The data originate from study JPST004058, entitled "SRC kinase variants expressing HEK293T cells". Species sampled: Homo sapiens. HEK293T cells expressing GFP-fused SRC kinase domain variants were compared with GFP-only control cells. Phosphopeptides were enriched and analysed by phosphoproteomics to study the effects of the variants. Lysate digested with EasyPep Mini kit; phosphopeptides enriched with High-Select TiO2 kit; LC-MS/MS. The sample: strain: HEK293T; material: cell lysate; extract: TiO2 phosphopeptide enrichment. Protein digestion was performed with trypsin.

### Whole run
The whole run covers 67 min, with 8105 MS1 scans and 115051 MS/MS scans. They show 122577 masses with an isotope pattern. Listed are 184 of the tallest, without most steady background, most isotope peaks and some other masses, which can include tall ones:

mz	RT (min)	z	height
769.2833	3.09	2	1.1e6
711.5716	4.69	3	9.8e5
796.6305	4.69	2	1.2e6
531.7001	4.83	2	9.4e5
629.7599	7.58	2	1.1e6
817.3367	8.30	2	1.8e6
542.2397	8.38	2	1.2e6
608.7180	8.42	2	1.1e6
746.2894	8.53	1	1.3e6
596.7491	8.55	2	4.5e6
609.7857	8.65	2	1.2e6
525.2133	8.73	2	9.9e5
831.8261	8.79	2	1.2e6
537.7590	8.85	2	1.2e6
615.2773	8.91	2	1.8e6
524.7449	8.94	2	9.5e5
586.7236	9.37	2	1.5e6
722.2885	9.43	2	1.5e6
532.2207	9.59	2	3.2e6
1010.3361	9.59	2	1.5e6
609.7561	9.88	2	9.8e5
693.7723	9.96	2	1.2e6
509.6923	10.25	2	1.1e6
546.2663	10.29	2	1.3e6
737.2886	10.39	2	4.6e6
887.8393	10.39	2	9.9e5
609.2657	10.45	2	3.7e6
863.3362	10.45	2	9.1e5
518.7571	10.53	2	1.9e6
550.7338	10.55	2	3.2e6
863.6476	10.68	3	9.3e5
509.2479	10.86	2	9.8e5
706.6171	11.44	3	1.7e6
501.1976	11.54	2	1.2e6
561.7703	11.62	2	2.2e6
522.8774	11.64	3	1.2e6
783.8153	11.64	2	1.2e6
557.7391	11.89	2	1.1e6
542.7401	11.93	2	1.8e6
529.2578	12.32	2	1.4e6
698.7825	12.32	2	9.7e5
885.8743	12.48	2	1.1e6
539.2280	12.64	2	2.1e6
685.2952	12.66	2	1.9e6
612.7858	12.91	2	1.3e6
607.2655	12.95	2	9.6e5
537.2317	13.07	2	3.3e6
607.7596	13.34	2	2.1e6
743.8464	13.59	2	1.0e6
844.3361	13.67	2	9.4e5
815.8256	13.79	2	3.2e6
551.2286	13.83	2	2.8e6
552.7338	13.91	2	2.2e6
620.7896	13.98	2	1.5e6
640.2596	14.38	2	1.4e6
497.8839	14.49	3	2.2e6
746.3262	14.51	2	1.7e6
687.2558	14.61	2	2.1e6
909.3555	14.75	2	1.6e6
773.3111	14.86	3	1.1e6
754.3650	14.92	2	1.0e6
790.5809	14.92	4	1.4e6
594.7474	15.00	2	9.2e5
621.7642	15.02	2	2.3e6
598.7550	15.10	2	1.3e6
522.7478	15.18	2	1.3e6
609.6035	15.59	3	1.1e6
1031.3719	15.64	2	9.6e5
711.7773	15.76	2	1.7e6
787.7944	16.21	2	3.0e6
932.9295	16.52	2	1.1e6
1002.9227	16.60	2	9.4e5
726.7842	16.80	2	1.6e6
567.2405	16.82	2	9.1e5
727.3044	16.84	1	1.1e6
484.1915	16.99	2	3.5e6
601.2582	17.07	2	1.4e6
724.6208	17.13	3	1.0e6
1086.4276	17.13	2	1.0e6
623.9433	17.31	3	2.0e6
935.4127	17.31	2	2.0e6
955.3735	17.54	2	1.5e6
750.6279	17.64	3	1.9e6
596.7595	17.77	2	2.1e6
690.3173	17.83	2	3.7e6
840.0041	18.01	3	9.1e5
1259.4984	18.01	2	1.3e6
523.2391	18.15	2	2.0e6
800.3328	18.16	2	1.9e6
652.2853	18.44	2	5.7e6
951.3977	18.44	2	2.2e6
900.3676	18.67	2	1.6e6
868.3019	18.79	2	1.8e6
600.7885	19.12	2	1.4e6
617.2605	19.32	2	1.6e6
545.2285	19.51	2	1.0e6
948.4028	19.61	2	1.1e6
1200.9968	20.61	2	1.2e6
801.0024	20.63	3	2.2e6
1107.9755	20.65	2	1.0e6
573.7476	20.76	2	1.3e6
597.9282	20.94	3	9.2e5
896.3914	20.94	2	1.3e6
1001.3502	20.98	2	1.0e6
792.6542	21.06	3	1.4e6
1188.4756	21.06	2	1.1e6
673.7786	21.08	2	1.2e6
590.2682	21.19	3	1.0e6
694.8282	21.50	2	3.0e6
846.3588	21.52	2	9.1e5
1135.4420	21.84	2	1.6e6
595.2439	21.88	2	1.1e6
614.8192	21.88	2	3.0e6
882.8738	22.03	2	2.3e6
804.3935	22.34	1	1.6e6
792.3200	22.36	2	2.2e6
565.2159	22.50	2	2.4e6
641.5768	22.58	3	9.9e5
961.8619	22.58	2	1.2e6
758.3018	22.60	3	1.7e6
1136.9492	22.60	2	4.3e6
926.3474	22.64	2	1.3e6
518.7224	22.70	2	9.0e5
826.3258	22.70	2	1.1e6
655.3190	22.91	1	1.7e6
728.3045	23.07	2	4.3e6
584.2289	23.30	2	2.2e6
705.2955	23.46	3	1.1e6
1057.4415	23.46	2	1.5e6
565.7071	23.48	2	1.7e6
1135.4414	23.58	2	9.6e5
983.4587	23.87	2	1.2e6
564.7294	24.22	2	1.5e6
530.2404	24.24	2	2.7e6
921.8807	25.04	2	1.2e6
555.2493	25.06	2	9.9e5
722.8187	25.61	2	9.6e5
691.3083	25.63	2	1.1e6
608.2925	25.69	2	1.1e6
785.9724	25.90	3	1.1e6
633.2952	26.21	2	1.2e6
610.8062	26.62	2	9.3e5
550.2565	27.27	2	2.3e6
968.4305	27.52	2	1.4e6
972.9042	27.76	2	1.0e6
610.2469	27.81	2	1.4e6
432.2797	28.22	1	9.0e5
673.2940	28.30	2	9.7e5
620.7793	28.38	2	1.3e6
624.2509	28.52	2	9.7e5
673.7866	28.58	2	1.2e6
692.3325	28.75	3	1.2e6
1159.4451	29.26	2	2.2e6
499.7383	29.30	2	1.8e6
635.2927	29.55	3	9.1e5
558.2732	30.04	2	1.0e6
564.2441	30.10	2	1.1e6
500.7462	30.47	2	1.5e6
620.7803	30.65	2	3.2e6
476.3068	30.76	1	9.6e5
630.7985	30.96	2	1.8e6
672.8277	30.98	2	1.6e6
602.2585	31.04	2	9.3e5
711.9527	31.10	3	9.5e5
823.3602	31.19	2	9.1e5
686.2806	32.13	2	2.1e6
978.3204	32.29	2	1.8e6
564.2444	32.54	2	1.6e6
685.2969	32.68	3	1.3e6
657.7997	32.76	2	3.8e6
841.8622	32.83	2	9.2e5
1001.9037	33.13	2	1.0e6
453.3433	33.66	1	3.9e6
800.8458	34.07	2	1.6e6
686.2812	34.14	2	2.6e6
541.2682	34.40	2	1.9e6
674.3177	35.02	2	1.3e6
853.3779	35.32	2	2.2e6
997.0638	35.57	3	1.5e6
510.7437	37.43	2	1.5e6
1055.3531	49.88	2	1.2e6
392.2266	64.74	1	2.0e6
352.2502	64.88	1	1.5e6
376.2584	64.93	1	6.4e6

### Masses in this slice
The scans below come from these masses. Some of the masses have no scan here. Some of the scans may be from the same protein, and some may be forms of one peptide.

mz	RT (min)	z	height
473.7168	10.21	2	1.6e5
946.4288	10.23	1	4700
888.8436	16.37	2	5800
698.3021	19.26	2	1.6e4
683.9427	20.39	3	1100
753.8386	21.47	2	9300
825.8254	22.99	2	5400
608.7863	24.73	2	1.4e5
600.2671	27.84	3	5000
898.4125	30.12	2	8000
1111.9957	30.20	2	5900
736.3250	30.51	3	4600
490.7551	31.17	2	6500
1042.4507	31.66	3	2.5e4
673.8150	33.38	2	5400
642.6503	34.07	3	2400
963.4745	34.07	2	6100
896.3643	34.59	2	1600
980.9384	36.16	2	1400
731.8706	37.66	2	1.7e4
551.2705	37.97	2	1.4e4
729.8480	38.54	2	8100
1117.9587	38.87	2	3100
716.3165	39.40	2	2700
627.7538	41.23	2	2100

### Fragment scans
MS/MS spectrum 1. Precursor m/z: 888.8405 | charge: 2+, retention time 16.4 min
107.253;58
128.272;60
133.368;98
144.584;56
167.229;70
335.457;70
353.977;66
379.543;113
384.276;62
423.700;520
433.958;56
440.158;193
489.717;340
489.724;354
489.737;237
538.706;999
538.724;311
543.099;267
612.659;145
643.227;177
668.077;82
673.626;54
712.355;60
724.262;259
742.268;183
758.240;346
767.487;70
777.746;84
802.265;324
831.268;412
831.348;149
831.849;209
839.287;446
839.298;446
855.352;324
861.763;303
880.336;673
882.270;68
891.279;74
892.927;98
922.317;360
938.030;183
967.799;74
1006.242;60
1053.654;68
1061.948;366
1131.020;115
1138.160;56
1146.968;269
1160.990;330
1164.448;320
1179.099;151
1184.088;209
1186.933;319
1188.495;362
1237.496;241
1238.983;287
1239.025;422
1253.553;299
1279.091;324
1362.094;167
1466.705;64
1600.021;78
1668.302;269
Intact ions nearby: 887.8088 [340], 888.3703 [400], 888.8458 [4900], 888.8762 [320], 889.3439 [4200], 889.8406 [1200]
Call: S[Phospho]RSTTELDDY[Phospho]STNK (confidence 35%) or SRS[Phospho]TTELDDY[Phospho]STNK (confidence 15%) or SRST[Phospho]TELDDY[Phospho]STNK (confidence 5%)
The fragments leave the site open.
From: LIM domain only protein 7 (LMO7, Q8WWI1), if the peptide is right
Ions assigned (first sequence):
b6-H2O: 724.262
b6: 742.268
b7: 855.352
precursor-NH3^2: 880.336
y7: 922.317
y9: 1164.448

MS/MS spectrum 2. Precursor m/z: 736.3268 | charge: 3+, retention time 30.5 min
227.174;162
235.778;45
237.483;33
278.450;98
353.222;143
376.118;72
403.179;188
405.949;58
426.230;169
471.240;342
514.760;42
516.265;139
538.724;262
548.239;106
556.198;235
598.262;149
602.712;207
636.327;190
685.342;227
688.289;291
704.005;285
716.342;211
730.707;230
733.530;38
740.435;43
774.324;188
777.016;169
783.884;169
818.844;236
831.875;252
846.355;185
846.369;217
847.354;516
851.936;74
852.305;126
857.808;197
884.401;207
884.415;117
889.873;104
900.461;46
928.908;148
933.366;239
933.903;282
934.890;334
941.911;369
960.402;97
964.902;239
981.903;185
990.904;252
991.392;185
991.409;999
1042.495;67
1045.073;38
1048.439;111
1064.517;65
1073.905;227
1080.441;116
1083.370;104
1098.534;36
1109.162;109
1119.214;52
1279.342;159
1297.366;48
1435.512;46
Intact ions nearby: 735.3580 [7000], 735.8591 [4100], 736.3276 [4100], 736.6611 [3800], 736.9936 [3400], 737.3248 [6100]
Call: LIDSSGSASVLTHS[Phospho]SSGNS[Phospho]LK (confidence 20%) or LIDSSGSASVLTHSS[Phospho]SGNS[Phospho]LK (confidence 15%) or LIDSSGSASVLTHS[Phospho]S[Phospho]SGNSLK (confidence 5%) or LIDSSGSASVLT[Phospho]HSSSGNS[Phospho]LK (confidence 5%)
The fragments leave the site open.
From: Oxysterol-binding protein-related protein 9 (OSBPL9, Q96SU4), if the peptide is right
Ions assigned (first sequence):
b2: 227.174
b5: 516.265
y5: 598.262
y14^2: 774.324
y16^2: 846.355
y18-H3PO4^2: 884.401
y17^2: 889.873
y19-H3PO4^2: 941.911
y19-H2O^2: 981.903
y19^2: 990.904

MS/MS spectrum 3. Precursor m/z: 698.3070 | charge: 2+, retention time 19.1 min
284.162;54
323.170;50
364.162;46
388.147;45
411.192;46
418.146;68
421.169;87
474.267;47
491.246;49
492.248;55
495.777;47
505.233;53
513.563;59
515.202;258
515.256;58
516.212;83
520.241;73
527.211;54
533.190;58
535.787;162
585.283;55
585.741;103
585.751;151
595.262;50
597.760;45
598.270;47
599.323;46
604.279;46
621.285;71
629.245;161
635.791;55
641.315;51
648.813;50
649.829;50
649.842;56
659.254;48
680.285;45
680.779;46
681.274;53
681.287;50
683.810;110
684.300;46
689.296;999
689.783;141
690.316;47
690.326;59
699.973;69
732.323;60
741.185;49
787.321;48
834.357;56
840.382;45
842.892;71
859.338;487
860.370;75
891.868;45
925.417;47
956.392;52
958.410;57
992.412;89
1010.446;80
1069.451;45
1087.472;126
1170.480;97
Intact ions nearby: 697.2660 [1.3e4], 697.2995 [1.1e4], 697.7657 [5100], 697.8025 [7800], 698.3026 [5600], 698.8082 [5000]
Call: QPPDVTENPY[Phospho]R (confidence 90%)
From: CWF19-like protein 1 (CWF19L1, Q69YN2)
Ions assigned:
b3: 323.170
y2: 418.146
b4-NH3: 421.169
y3: 515.202
b5-NH3: 520.241
y9^2: 585.741
b6-NH3: 621.285
y4: 629.245
precursor-H2O^2: 689.296
precursor-NH3^2: 689.783
y6: 859.338
y7: 958.410
y9: 1170.480

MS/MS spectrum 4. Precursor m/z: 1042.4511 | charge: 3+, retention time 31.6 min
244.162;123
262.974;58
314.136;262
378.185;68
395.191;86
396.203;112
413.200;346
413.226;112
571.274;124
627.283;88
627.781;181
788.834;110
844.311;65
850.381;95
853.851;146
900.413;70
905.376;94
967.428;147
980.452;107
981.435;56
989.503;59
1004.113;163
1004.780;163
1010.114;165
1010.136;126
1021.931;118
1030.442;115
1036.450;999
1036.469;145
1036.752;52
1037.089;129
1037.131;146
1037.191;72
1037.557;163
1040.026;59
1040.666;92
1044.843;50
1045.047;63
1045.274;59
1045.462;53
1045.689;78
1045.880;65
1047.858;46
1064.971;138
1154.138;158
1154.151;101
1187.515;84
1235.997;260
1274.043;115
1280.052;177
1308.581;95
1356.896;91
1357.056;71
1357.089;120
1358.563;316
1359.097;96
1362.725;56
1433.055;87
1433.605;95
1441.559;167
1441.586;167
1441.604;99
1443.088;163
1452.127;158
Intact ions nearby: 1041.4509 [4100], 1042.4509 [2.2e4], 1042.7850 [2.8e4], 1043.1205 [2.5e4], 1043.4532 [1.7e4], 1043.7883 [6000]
Call: EPSVPASC[Carbamidomethyl]AVSATYERS[Phospho]PS[Phospho]PAHLPDDPK (confidence 60%) or EPSVPASC[Carbamidomethyl]AVSATY[Phospho]ERSPS[Phospho]PAHLPDDPK (confidence 10%) or EPSVPASC[Carbamidomethyl]AVSATY[Phospho]ERS[Phospho]PSPAHLPDDPK (confidence 5%)
The fragments leave the site open.
From: La-related protein 4B (LARP4B, Q92615), if the peptide is right
Ions assigned (first sequence):
y2: 244.162
b3: 314.136
b4-H2O: 395.191
b4: 413.200
y5: 571.274
y11^2: 627.283
y13^2: 788.834
b10-H2O: 980.452
y9: 989.503
precursor-H2O^3: 1036.450
y19-H3PO4^2: 1064.971
y24^2: 1357.056
b26-NH3^2: 1433.055
b26^2: 1441.586
y26-NH3^2: 1441.604

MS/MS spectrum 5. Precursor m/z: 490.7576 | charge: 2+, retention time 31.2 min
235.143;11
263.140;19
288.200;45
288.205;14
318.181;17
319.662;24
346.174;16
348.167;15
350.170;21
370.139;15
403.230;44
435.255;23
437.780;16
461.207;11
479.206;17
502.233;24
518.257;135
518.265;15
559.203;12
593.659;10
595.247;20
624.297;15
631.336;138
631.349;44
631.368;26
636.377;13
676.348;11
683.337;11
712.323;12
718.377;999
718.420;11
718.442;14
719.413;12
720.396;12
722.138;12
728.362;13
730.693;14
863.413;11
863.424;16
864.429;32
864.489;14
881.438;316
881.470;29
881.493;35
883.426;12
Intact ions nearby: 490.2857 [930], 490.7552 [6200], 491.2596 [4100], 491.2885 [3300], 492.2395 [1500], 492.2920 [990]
Call: VYSLDDIR (confidence 99%)
From: DNA replication licensing factor MCM6 (MCM6, Q14566)
Ions assigned:
a2: 235.143
b2: 263.140
y2: 288.205
b3: 350.170
y3: 403.230
y4: 518.257
y5: 631.336
y6: 718.377
y7-H2O: 863.424
y7: 881.438

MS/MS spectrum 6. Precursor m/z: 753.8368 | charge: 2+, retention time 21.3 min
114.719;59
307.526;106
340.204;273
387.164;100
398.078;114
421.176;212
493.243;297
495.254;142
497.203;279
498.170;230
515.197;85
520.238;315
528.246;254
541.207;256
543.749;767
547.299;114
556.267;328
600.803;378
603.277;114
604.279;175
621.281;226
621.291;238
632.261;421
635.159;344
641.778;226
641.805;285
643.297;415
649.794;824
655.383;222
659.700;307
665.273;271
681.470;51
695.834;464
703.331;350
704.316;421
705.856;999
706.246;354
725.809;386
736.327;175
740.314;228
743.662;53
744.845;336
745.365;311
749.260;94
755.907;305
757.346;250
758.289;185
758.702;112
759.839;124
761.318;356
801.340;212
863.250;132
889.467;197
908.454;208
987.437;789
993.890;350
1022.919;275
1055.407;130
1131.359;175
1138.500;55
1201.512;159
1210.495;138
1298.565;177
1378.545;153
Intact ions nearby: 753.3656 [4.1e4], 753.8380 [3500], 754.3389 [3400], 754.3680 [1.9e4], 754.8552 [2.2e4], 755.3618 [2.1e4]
Call: [Gln->pyro-Glu]-QPPDVTENPY[Phospho]RK (confidence 99%)
From: CWF19-like protein 1 (CWF19L1, Q69YN2)
Ions assigned:
b4: 421.176
b5: 520.238
y8^2: 543.749
b6-H2O: 603.277
b6: 621.291
y4: 643.297
y10^2: 649.794
y5-NH3: 740.314
y5: 757.346
y7: 987.437
y9: 1201.512
y10: 1298.565

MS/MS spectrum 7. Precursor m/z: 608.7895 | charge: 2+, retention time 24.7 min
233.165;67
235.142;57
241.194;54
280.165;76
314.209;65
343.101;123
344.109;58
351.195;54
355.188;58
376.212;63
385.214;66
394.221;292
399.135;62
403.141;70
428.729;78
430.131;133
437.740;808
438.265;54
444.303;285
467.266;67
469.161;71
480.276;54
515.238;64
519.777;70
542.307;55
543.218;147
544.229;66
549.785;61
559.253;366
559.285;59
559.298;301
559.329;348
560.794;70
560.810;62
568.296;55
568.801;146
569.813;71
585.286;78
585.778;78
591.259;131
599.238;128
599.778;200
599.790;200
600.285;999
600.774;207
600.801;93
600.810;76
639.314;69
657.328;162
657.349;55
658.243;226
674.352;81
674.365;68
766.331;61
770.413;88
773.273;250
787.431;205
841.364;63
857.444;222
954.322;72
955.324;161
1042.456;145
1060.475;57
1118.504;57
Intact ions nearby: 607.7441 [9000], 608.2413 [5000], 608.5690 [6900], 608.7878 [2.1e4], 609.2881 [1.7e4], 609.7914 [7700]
Call: VY[Phospho]SLDDIRR (confidence 99%)
From: DNA replication licensing factor MCM6 (MCM6, Q14566)
Ions assigned:
y4^2: 280.165
b2: 343.101
y6-H2O^2: 385.214
y6^2: 394.221
y7-H2O^2: 428.729
b3: 430.131
y7^2: 437.740
y3: 444.303
y4-NH3: 542.307
b4: 543.218
y8^2: 559.253
y4: 559.329
precursor-H2O^2: 599.790
precursor-NH3^2: 600.285
y5-NH3: 657.328
b5: 658.243
y5: 674.352
y6-NH3: 770.413
b6: 773.273
y6: 787.431
y7-NH3: 857.444
b8: 1042.456

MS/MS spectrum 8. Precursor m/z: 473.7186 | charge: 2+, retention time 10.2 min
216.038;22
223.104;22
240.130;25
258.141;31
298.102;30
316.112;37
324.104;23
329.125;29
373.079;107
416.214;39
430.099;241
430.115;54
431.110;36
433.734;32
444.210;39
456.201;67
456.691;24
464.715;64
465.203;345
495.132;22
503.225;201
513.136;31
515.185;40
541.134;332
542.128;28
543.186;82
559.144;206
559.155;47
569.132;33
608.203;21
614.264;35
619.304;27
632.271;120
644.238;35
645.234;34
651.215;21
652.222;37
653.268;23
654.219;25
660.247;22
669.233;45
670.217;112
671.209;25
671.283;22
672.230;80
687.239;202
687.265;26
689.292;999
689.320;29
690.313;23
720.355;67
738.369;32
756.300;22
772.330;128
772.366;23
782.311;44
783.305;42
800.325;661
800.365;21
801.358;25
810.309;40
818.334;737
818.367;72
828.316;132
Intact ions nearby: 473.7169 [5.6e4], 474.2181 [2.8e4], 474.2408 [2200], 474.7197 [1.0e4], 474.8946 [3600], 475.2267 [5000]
Call: KEGEY[Phospho]IK (confidence 99%)
From: Small ubiquitin-related modifier 1 (SUMO1, P63165)
Ions assigned:
int. EGE-H2O: 298.102
int. EGE: 316.112
int. EY[Phospho]: 373.079
a4: 416.214
int. GEY[Phospho]: 430.099
b4: 444.210
precursor-H2O^2: 464.715
precursor-NH3^2: 465.203
y3: 503.225
int. GEY[Phospho]I: 543.186
int. EGEY[Phospho]: 559.144
y4-H2O: 614.264
y4: 632.271
b5-H2O: 669.233
b5-NH3: 670.217
y5-H2O: 671.283
b5: 687.239
y5: 689.292
a6: 772.330
b6-H2O: 782.311
b6-NH3: 783.305
b6: 800.325
y6: 818.334

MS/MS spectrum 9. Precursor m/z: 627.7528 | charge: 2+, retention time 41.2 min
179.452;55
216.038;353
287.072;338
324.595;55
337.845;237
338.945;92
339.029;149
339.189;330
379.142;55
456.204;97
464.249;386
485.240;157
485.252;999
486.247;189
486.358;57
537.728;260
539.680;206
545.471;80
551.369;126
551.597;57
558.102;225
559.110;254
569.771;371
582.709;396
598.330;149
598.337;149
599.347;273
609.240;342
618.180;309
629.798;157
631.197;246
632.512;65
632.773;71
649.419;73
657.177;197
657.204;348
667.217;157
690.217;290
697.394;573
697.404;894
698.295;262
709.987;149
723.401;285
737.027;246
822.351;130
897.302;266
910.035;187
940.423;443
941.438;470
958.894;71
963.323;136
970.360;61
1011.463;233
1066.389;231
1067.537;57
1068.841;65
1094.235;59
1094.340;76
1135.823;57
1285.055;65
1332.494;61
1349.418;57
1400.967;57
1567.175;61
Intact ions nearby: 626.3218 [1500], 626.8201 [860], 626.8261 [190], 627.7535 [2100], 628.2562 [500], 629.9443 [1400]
Call: Y[Phospho]AY[Phospho]VLFYR (confidence 99%)
From: Isoform 3 of Ubiquitin carboxyl-terminal hydrolase 19 (USP19, O94966-3) (or a close relative)
Ions assigned:
a1: 216.038
y3: 485.252
b3: 558.102
y4: 598.337
b4: 657.177
y5: 697.404
y6: 940.423
y7: 1011.463

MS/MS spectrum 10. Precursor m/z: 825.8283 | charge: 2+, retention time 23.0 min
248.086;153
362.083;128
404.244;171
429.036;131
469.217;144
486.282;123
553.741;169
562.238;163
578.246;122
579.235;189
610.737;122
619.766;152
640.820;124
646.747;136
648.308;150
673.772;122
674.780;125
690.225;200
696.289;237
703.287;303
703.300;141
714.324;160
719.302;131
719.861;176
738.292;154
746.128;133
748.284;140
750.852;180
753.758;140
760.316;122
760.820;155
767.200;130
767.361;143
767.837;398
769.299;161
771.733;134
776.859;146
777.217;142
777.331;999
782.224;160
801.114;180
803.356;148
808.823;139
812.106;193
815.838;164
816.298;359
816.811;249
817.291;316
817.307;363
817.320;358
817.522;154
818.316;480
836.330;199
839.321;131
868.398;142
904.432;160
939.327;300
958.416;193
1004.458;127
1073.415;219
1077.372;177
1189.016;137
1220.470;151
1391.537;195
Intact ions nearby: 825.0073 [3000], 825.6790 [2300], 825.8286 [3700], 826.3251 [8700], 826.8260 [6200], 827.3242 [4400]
Call: C[Carbamidomethyl]VGNFGNSS[Phospho]GEVDTK (confidence 75%) or C[Carbamidomethyl]VGNFGNS[Phospho]SGEVDTK (confidence 10%) or C[Carbamidomethyl]VGNFGNSSGEVDT[Phospho]K (confidence 5%)
The fragments leave the site open.
From: CWF19-like protein 1 (CWF19L1, Q69YN2)
Ions assigned (first sequence):
b5: 578.246
y11^2: 610.737
y6: 648.308
y13^2: 696.289
precursor-H2O^2: 816.811
precursor-NH3^2: 817.307
b8-H2O: 818.316
b8: 836.330
y10: 1073.415
y11: 1220.470
y13: 1391.537

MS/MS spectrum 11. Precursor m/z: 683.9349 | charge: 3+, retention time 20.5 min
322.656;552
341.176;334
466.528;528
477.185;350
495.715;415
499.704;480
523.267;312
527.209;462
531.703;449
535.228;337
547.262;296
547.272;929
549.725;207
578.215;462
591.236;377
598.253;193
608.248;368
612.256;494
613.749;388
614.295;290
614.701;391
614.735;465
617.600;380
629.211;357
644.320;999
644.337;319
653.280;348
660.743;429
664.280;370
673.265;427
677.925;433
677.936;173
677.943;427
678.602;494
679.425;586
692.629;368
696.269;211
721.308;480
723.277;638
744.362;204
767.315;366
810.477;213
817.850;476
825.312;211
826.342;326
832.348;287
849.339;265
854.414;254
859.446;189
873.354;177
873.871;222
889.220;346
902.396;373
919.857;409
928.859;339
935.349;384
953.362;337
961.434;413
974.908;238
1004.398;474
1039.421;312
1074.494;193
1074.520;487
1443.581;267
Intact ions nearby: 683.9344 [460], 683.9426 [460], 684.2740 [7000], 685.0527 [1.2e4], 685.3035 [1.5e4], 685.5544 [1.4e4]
Call: GHPAGGEENM[Oxidation]TETDAFY[Phospho]K (confidence 90%)
From: Caspase-6 (CASP6, P55212)
Ions assigned:
y7^2: 477.185
y4: 608.248
b12^2: 613.749
precursor-H2O^3: 677.936
y5: 723.277
b9: 849.339
y16-NH3^2: 919.857
y7-H2O: 935.349
y7: 953.362

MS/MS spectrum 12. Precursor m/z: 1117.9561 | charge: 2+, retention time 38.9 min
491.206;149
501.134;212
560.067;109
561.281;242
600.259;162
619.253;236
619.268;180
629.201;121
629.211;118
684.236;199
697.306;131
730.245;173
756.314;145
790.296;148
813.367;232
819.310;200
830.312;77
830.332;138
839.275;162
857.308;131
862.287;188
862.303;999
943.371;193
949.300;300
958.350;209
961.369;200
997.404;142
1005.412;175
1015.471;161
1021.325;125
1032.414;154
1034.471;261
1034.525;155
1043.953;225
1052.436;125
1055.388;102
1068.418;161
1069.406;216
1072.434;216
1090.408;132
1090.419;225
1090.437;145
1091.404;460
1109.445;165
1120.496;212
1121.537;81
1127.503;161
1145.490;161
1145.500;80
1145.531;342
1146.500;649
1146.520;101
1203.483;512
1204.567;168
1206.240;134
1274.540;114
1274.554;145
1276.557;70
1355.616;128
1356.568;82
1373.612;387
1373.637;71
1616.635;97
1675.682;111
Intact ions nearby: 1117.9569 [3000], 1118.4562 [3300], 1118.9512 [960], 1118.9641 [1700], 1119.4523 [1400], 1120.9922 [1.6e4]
Call: ELGMEEEDVIEVY[Phospho]QEQTGG (confidence 90%)
From: Small ubiquitin-related modifier 1 (SUMO1, P63165)
Ions assigned:
y5: 491.206
int. Y[Phospho]QE: 501.134
y6: 619.268
y7: 862.303
y8-H2O: 943.371
y8: 961.369
b9: 1032.414
y9: 1090.408
precursor-NH3^2: 1109.445
b10-H2O: 1127.503
b10: 1145.500
y10: 1203.483
b11: 1274.540
b12-H2O: 1355.616
b12: 1373.612
b13: 1616.635
y14: 1675.682

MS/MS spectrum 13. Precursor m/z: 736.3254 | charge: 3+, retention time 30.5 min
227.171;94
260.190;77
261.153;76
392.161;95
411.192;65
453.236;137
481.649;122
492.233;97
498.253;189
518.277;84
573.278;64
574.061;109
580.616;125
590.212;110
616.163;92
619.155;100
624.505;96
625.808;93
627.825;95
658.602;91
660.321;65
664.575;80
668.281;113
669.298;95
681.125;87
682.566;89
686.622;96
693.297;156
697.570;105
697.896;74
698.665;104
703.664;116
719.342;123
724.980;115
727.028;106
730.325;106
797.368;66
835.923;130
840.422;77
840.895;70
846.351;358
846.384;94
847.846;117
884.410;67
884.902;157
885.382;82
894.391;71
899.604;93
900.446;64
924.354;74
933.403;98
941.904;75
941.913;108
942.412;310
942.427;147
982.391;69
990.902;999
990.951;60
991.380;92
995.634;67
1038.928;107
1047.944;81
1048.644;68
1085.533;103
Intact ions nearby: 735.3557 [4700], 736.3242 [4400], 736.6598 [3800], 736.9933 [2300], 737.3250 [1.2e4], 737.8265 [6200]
Call: LIDSSGSASVLTHS[Phospho]S[Phospho]SGNSLK (confidence 15%) or LIDSSGSASVLTHS[Phospho]SS[Phospho]GNSLK (confidence 10%) or LIDSSGSASVLTHSS[Phospho]S[Phospho]GNSLK (confidence 10%) or LIDSSGSASVLTHS[Phospho]SSGNS[Phospho]LK (confidence 5%)
The fragments leave the site open.
From: Oxysterol-binding protein-related protein 9 (OSBPL9, Q96SU4), if the peptide is right
Ions assigned (first sequence):
b5-H2O: 498.253
b6: 573.278
b7: 660.321
precursor-H3PO4^3: 703.664
precursor-H2O^3: 730.325
y16-H3PO4^2: 797.368
y17-H3PO4^2: 840.895
y16^2: 846.351
y18-H3PO4^2: 884.410
y18^2: 933.403
y19-H3PO4^2: 941.913
y19-NH3^2: 982.391
y19^2: 990.902
y20-NH3^2: 1038.928

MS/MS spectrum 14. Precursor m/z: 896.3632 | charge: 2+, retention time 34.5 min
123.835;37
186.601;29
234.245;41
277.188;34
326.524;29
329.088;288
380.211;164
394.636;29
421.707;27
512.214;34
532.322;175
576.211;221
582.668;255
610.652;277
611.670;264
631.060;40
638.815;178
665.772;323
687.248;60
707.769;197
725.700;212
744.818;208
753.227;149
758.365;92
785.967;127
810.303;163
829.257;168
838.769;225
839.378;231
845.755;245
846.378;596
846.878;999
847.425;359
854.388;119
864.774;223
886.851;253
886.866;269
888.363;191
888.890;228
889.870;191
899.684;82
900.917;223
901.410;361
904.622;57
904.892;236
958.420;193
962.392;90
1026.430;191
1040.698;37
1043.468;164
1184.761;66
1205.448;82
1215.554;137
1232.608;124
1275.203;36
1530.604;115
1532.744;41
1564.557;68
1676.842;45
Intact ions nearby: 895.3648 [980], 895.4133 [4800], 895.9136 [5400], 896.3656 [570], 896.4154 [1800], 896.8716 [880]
Call: unidentified

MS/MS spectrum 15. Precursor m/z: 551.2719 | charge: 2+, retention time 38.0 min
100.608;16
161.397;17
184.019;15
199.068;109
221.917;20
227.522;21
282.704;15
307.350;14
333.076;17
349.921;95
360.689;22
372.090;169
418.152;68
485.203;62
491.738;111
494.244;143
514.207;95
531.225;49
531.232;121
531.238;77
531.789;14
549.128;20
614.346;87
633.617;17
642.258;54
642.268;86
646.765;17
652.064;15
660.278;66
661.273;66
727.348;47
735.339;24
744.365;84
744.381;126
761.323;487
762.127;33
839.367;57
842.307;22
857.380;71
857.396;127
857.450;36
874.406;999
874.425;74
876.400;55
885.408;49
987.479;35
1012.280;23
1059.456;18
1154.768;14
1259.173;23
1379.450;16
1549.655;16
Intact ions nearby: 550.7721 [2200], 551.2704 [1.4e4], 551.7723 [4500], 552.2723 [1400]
Call: NILTEIY[Phospho]R (confidence 99%)
From: Ras-related protein Rab-11B (RAB11B, Q15907)
Ions assigned:
y2: 418.152
y7^2: 494.244
y3-NH3: 514.207
y3: 531.232
y4-H2O: 642.268
y4: 660.278
y5: 761.323
y6-NH3: 857.380
y6: 874.406
y7: 987.479

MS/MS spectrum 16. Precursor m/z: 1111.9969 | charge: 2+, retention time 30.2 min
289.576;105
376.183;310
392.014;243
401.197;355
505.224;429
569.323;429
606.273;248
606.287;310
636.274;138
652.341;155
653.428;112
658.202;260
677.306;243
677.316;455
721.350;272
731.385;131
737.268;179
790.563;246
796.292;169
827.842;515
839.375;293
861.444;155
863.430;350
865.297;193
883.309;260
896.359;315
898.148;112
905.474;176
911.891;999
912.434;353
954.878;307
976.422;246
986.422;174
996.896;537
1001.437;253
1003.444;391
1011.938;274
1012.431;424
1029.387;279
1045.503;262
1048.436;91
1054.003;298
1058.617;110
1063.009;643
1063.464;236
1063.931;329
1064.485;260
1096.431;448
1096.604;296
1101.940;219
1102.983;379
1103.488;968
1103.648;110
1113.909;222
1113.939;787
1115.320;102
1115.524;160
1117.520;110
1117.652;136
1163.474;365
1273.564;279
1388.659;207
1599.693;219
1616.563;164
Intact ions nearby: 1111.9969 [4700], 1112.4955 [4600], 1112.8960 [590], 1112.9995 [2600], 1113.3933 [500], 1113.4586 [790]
Call: SLAEPATS[Phospho]PGGNAEALATEGGDK (confidence 75%) or SLAEPAT[Phospho]SPGGNAEALATEGGDK (confidence 20%)
The fragments leave the site open.
From: Zinc finger and BTB domain-containing protein 17 (ZBTB17, Q13105)
Ions assigned (first sequence):
y4: 376.183
b4: 401.197
y5: 505.224
y6: 606.273
b7-H2O: 652.341
y7: 677.306
y17^2: 827.842
y9: 861.444
y19^2: 911.891
y20^2: 976.422
y21^2: 1011.938
y21^2 isotope: 1012.431
b11: 1048.436
precursor-H3PO4^2: 1063.009
b12-H3PO4: 1064.485
precursor-H2O^2: 1102.983
precursor-NH3^2: 1103.488
b17-H2O: 1599.693

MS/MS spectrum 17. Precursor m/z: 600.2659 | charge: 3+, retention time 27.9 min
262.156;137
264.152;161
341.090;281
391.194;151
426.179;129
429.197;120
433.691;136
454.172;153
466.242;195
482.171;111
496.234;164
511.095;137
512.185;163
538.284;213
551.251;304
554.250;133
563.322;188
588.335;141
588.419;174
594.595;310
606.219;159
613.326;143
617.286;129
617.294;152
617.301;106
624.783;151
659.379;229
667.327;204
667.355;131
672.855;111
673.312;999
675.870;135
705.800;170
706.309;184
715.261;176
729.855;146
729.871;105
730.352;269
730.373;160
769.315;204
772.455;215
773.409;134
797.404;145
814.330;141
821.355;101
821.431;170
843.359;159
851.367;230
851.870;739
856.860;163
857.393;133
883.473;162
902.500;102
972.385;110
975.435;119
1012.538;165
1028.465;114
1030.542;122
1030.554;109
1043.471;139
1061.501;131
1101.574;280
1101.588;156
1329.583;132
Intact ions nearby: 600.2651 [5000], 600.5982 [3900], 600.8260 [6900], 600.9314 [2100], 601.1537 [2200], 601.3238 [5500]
Call: PY[Phospho]LPMGEASRPEESR (confidence 99%)
From: ARF GTPase-activating protein GIT2 (GIT2, Q14161)
Ions assigned:
y2: 262.156
b2: 341.090
y3: 391.194
a3: 426.179
b3: 454.172
y8^2: 466.242
precursor-NH3^3: 594.595
y5: 617.286
y11^2: 624.783
y12^2: 673.312
y13^2: 729.855
b13^2: 769.315
y14^2: 851.367
y9-NH3: 1043.471

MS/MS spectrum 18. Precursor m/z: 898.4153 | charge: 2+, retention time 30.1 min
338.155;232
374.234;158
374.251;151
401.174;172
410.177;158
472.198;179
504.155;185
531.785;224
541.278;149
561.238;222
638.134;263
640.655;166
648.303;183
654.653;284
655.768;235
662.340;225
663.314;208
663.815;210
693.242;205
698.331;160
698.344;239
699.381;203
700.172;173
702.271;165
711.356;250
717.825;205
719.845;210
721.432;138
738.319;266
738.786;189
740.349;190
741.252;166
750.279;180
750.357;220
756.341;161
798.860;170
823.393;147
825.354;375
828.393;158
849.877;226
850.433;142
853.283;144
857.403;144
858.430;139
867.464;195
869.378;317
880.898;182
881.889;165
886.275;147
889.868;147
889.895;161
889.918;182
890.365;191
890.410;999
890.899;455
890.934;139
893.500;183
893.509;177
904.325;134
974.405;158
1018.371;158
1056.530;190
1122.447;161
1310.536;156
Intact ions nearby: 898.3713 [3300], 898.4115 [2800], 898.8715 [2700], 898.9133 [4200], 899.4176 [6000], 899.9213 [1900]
Call: AQSNPY[Phospho]YNGPHLNLK (confidence 70%) or AQSNPYY[Phospho]NGPHLNLK (confidence 20%)
The fragments leave the site open.
From: LIM domain only protein 7 (LMO7, Q8WWI1)
Ions assigned (first sequence):
y3: 374.234
b4: 401.174
y11^2: 698.331
y6: 721.432
b6: 741.252
y13^2: 798.860
b14^2: 825.354
precursor-NH3^2: 889.895
b7: 904.325
b8: 1018.371

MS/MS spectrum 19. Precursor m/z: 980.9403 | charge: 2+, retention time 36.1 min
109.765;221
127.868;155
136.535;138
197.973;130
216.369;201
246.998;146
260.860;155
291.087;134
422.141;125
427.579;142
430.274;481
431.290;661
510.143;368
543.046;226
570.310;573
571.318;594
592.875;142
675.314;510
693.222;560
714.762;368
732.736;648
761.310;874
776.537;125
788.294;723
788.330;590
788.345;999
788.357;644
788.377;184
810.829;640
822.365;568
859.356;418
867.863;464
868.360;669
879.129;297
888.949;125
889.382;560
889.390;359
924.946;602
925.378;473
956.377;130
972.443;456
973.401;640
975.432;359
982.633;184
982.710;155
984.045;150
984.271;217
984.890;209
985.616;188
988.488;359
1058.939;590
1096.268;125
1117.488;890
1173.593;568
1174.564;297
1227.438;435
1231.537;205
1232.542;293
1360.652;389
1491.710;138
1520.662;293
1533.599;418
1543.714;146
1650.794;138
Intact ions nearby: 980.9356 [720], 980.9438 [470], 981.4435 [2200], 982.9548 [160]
Call: ILVDEC[Carbamidomethyl]NEVTDY[Phospho]AIAR (confidence 80%)
From: DNA replication licensing factor MCM6 (MCM6, Q14566), if the peptide is right
Ions assigned:
y4: 430.274
b5: 570.310
y6: 788.330
y14-NH3^2: 859.356
y14^2: 867.863
y14^2 isotope: 868.360
y7: 889.382
precursor-NH3^2: 972.443
y9: 1117.488
y10: 1231.537
y10 isotope: 1232.542

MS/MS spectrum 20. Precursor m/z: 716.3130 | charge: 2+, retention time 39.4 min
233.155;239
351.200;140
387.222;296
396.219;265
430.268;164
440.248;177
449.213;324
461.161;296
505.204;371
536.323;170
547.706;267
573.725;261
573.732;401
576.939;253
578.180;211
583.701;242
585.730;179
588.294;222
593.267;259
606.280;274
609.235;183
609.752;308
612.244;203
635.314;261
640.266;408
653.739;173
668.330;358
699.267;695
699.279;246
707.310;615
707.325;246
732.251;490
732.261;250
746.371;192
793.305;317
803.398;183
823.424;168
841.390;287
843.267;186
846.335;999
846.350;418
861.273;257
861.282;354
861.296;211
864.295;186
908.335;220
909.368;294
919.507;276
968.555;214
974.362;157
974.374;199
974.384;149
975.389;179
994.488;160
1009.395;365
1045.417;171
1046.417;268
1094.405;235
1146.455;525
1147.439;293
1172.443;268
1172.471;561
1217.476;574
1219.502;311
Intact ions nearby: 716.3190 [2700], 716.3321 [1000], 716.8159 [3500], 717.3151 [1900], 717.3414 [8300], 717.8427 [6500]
Call: TIATALEY[Phospho]VY[Phospho]K (confidence 99%)
From: Biogenesis of lysosome-related organelles complex 1 subunit 1 (BLOC1S1, P78537)
Ions assigned:
b4: 387.222
b5-H2O: 440.248
y8^2: 573.732
precursor-H2O^2: 707.310
y4: 732.251
y5-H2O: 843.267
y5: 861.282
y6: 974.362
y7: 1045.417
y8: 1146.455
y9: 1217.476

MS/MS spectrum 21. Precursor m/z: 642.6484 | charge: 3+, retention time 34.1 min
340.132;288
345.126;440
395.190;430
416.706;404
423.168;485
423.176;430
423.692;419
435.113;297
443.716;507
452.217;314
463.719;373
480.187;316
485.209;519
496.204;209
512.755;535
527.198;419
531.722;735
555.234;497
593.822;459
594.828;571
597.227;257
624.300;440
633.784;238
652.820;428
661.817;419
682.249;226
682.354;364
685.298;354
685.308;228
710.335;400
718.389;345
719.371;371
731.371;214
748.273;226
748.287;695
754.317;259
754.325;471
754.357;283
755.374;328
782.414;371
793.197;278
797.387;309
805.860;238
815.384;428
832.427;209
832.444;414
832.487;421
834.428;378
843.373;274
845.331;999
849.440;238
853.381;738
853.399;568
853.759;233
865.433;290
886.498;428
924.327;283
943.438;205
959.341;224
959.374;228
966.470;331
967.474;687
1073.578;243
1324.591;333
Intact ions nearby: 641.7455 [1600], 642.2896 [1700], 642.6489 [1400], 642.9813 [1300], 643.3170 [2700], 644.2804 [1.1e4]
Call: APIQTY[Phospho]VLGANNQETVK (confidence 90%)
From: CWF19-like protein 1 (CWF19L1, Q69YN2)
Ions assigned:
y7^2: 416.706
y8-NH3^2: 443.716
b6: 754.317
y7-NH3: 815.384
y7: 832.427
b7: 853.381
y9-NH3: 943.438
b8: 966.470
y10: 1073.578

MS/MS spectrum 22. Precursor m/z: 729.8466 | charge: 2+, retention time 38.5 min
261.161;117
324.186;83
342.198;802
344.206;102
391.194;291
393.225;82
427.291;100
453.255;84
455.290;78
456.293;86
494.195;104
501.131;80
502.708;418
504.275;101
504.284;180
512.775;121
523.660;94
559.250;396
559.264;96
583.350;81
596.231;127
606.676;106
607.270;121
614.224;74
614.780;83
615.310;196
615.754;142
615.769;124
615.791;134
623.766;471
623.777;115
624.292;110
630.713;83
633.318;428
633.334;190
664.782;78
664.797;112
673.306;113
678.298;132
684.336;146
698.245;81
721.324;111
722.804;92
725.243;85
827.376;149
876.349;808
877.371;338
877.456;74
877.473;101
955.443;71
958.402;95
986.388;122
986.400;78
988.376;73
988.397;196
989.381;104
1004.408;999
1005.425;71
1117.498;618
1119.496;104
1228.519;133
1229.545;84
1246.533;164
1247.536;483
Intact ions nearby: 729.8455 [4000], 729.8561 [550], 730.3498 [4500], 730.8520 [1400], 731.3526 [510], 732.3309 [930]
Call: LVEIQY[Phospho]ELTDR (confidence 99%)
From: ARF GTPase-activating protein GIT2 (GIT2, Q14161)
Ions assigned:
b3-H2O: 324.186
b3: 342.198
y3: 391.194
a4: 427.291
b4: 455.290
y7-NH3^2: 494.195
y7^2: 502.708
y4: 504.275
y8^2: 559.250
b5: 583.350
int. EIQY[Phospho]: 614.224
y5-H2O: 615.310
y9^2: 623.766
y5: 633.318
y10-NH3^2: 664.797
y10^2: 673.306
precursor-NH3^2: 721.324
y6: 876.349
y7-H2O: 986.400
y7: 1004.408
y8: 1117.498
y9-H2O: 1228.519
y9: 1246.533

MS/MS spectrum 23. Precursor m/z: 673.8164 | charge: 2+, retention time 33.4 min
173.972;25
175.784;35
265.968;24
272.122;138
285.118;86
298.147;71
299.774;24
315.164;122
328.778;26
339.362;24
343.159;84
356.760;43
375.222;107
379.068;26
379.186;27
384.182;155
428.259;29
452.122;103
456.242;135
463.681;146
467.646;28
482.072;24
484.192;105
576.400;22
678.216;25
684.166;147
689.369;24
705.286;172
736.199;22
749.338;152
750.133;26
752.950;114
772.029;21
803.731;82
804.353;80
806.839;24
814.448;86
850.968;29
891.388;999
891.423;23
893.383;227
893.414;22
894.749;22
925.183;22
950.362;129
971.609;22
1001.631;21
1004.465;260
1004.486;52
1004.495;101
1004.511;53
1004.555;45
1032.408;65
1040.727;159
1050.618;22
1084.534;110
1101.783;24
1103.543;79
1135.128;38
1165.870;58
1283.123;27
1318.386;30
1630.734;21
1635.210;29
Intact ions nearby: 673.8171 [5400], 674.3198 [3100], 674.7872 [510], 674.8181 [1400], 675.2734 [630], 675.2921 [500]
Call: AGDVISVY[Phospho]SDIK (confidence 99%)
From: tRNA (cytosine(72)-C(5))-methyltransferase NSUN6 (NSUN6, Q8TEA1)
Ions assigned:
int. GDV: 272.122
a4: 315.164
b4: 343.159
y3: 375.222
b5: 456.242
y5: 705.286
y6: 804.353
y7: 891.388
y8: 1004.465
y9: 1103.543

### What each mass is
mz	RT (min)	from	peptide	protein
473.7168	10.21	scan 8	KEGEY[Phospho]IK	SUMO1
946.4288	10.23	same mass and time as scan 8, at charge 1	KEGEY[Phospho]IK	SUMO1
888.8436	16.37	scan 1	S[Phospho]RSTTELDDY[Phospho]STNK (only a guess)	LMO7, if the peptide is right
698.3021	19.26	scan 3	QPPDVTENPY[Phospho]R	CWF19L1
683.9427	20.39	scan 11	GHPAGGEENM[Oxidation]TETDAFY[Phospho]K	CASP6
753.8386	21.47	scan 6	[Gln->pyro-Glu]-QPPDVTENPY[Phospho]RK	CWF19L1
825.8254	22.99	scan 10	C[Carbamidomethyl]VGNFGNSS[Phospho]GEVDTK (site uncertain)	CWF19L1
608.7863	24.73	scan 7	VY[Phospho]SLDDIRR	MCM6
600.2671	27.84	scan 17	PY[Phospho]LPMGEASRPEESR	GIT2
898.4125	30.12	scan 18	AQSNPY[Phospho]YNGPHLNLK (site uncertain)	LMO7
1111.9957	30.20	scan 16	SLAEPATS[Phospho]PGGNAEALATEGGDK (site uncertain)	ZBTB17
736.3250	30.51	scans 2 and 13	LIDSSGSASVLTHS[Phospho]SSGNS[Phospho]LK (only a guess)	OSBPL9, if the peptide is right
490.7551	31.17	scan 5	VYSLDDIR	MCM6
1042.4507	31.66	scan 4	EPSVPASC[Carbamidomethyl]AVSATYERS[Phospho]PS[Phospho]PAHLPDDPK (uncertain)	LARP4B, if the peptide is right
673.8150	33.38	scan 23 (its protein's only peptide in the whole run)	AGDVISVY[Phospho]SDIK	NSUN6 (rests on one peptide)
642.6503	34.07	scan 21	APIQTY[Phospho]VLGANNQETVK	CWF19L1
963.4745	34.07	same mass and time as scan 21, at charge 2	APIQTY[Phospho]VLGANNQETVK	CWF19L1
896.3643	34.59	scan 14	unassigned	-
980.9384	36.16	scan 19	ILVDEC[Carbamidomethyl]NEVTDY[Phospho]AIAR (uncertain)	MCM6, if the peptide is right
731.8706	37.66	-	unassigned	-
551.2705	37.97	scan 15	NILTEIY[Phospho]R	RAB11B
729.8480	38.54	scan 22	LVEIQY[Phospho]ELTDR	GIT2
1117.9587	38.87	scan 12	ELGMEEEDVIEVY[Phospho]QEQTGG	SUMO1
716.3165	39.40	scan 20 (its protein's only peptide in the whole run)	TIATALEY[Phospho]VY[Phospho]K	BLOC1S1 (rests on one peptide)
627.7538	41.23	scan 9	Y[Phospho]AY[Phospho]VLFYR	USP19 (or a close relative)

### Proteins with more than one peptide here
- Scans 3, 6, 10 and 21: 4 peptides of CWF19-like protein 1 (CWF19L1, Q69YN2). These scans cover residues 63-79, 160-174 and 257-268 of its 538 residues.
- Scans 5 and 7: 2 peptides of DNA replication licensing factor MCM6 (MCM6, Q14566). These scans cover residues 566-574 of its 821 residues. Scan 19 may belong here too.
- Scans 8 and 12: 2 peptides of Small ubiquitin-related modifier 1 (SUMO1, P63165). These scans cover residues 17-23 and 79-97 of its 101 residues.
- Scans 17 and 22: 2 peptides of ARF GTPase-activating protein GIT2 (GIT2, Q14161). These scans cover residues 219-229 and 524-538 of its 759 residues.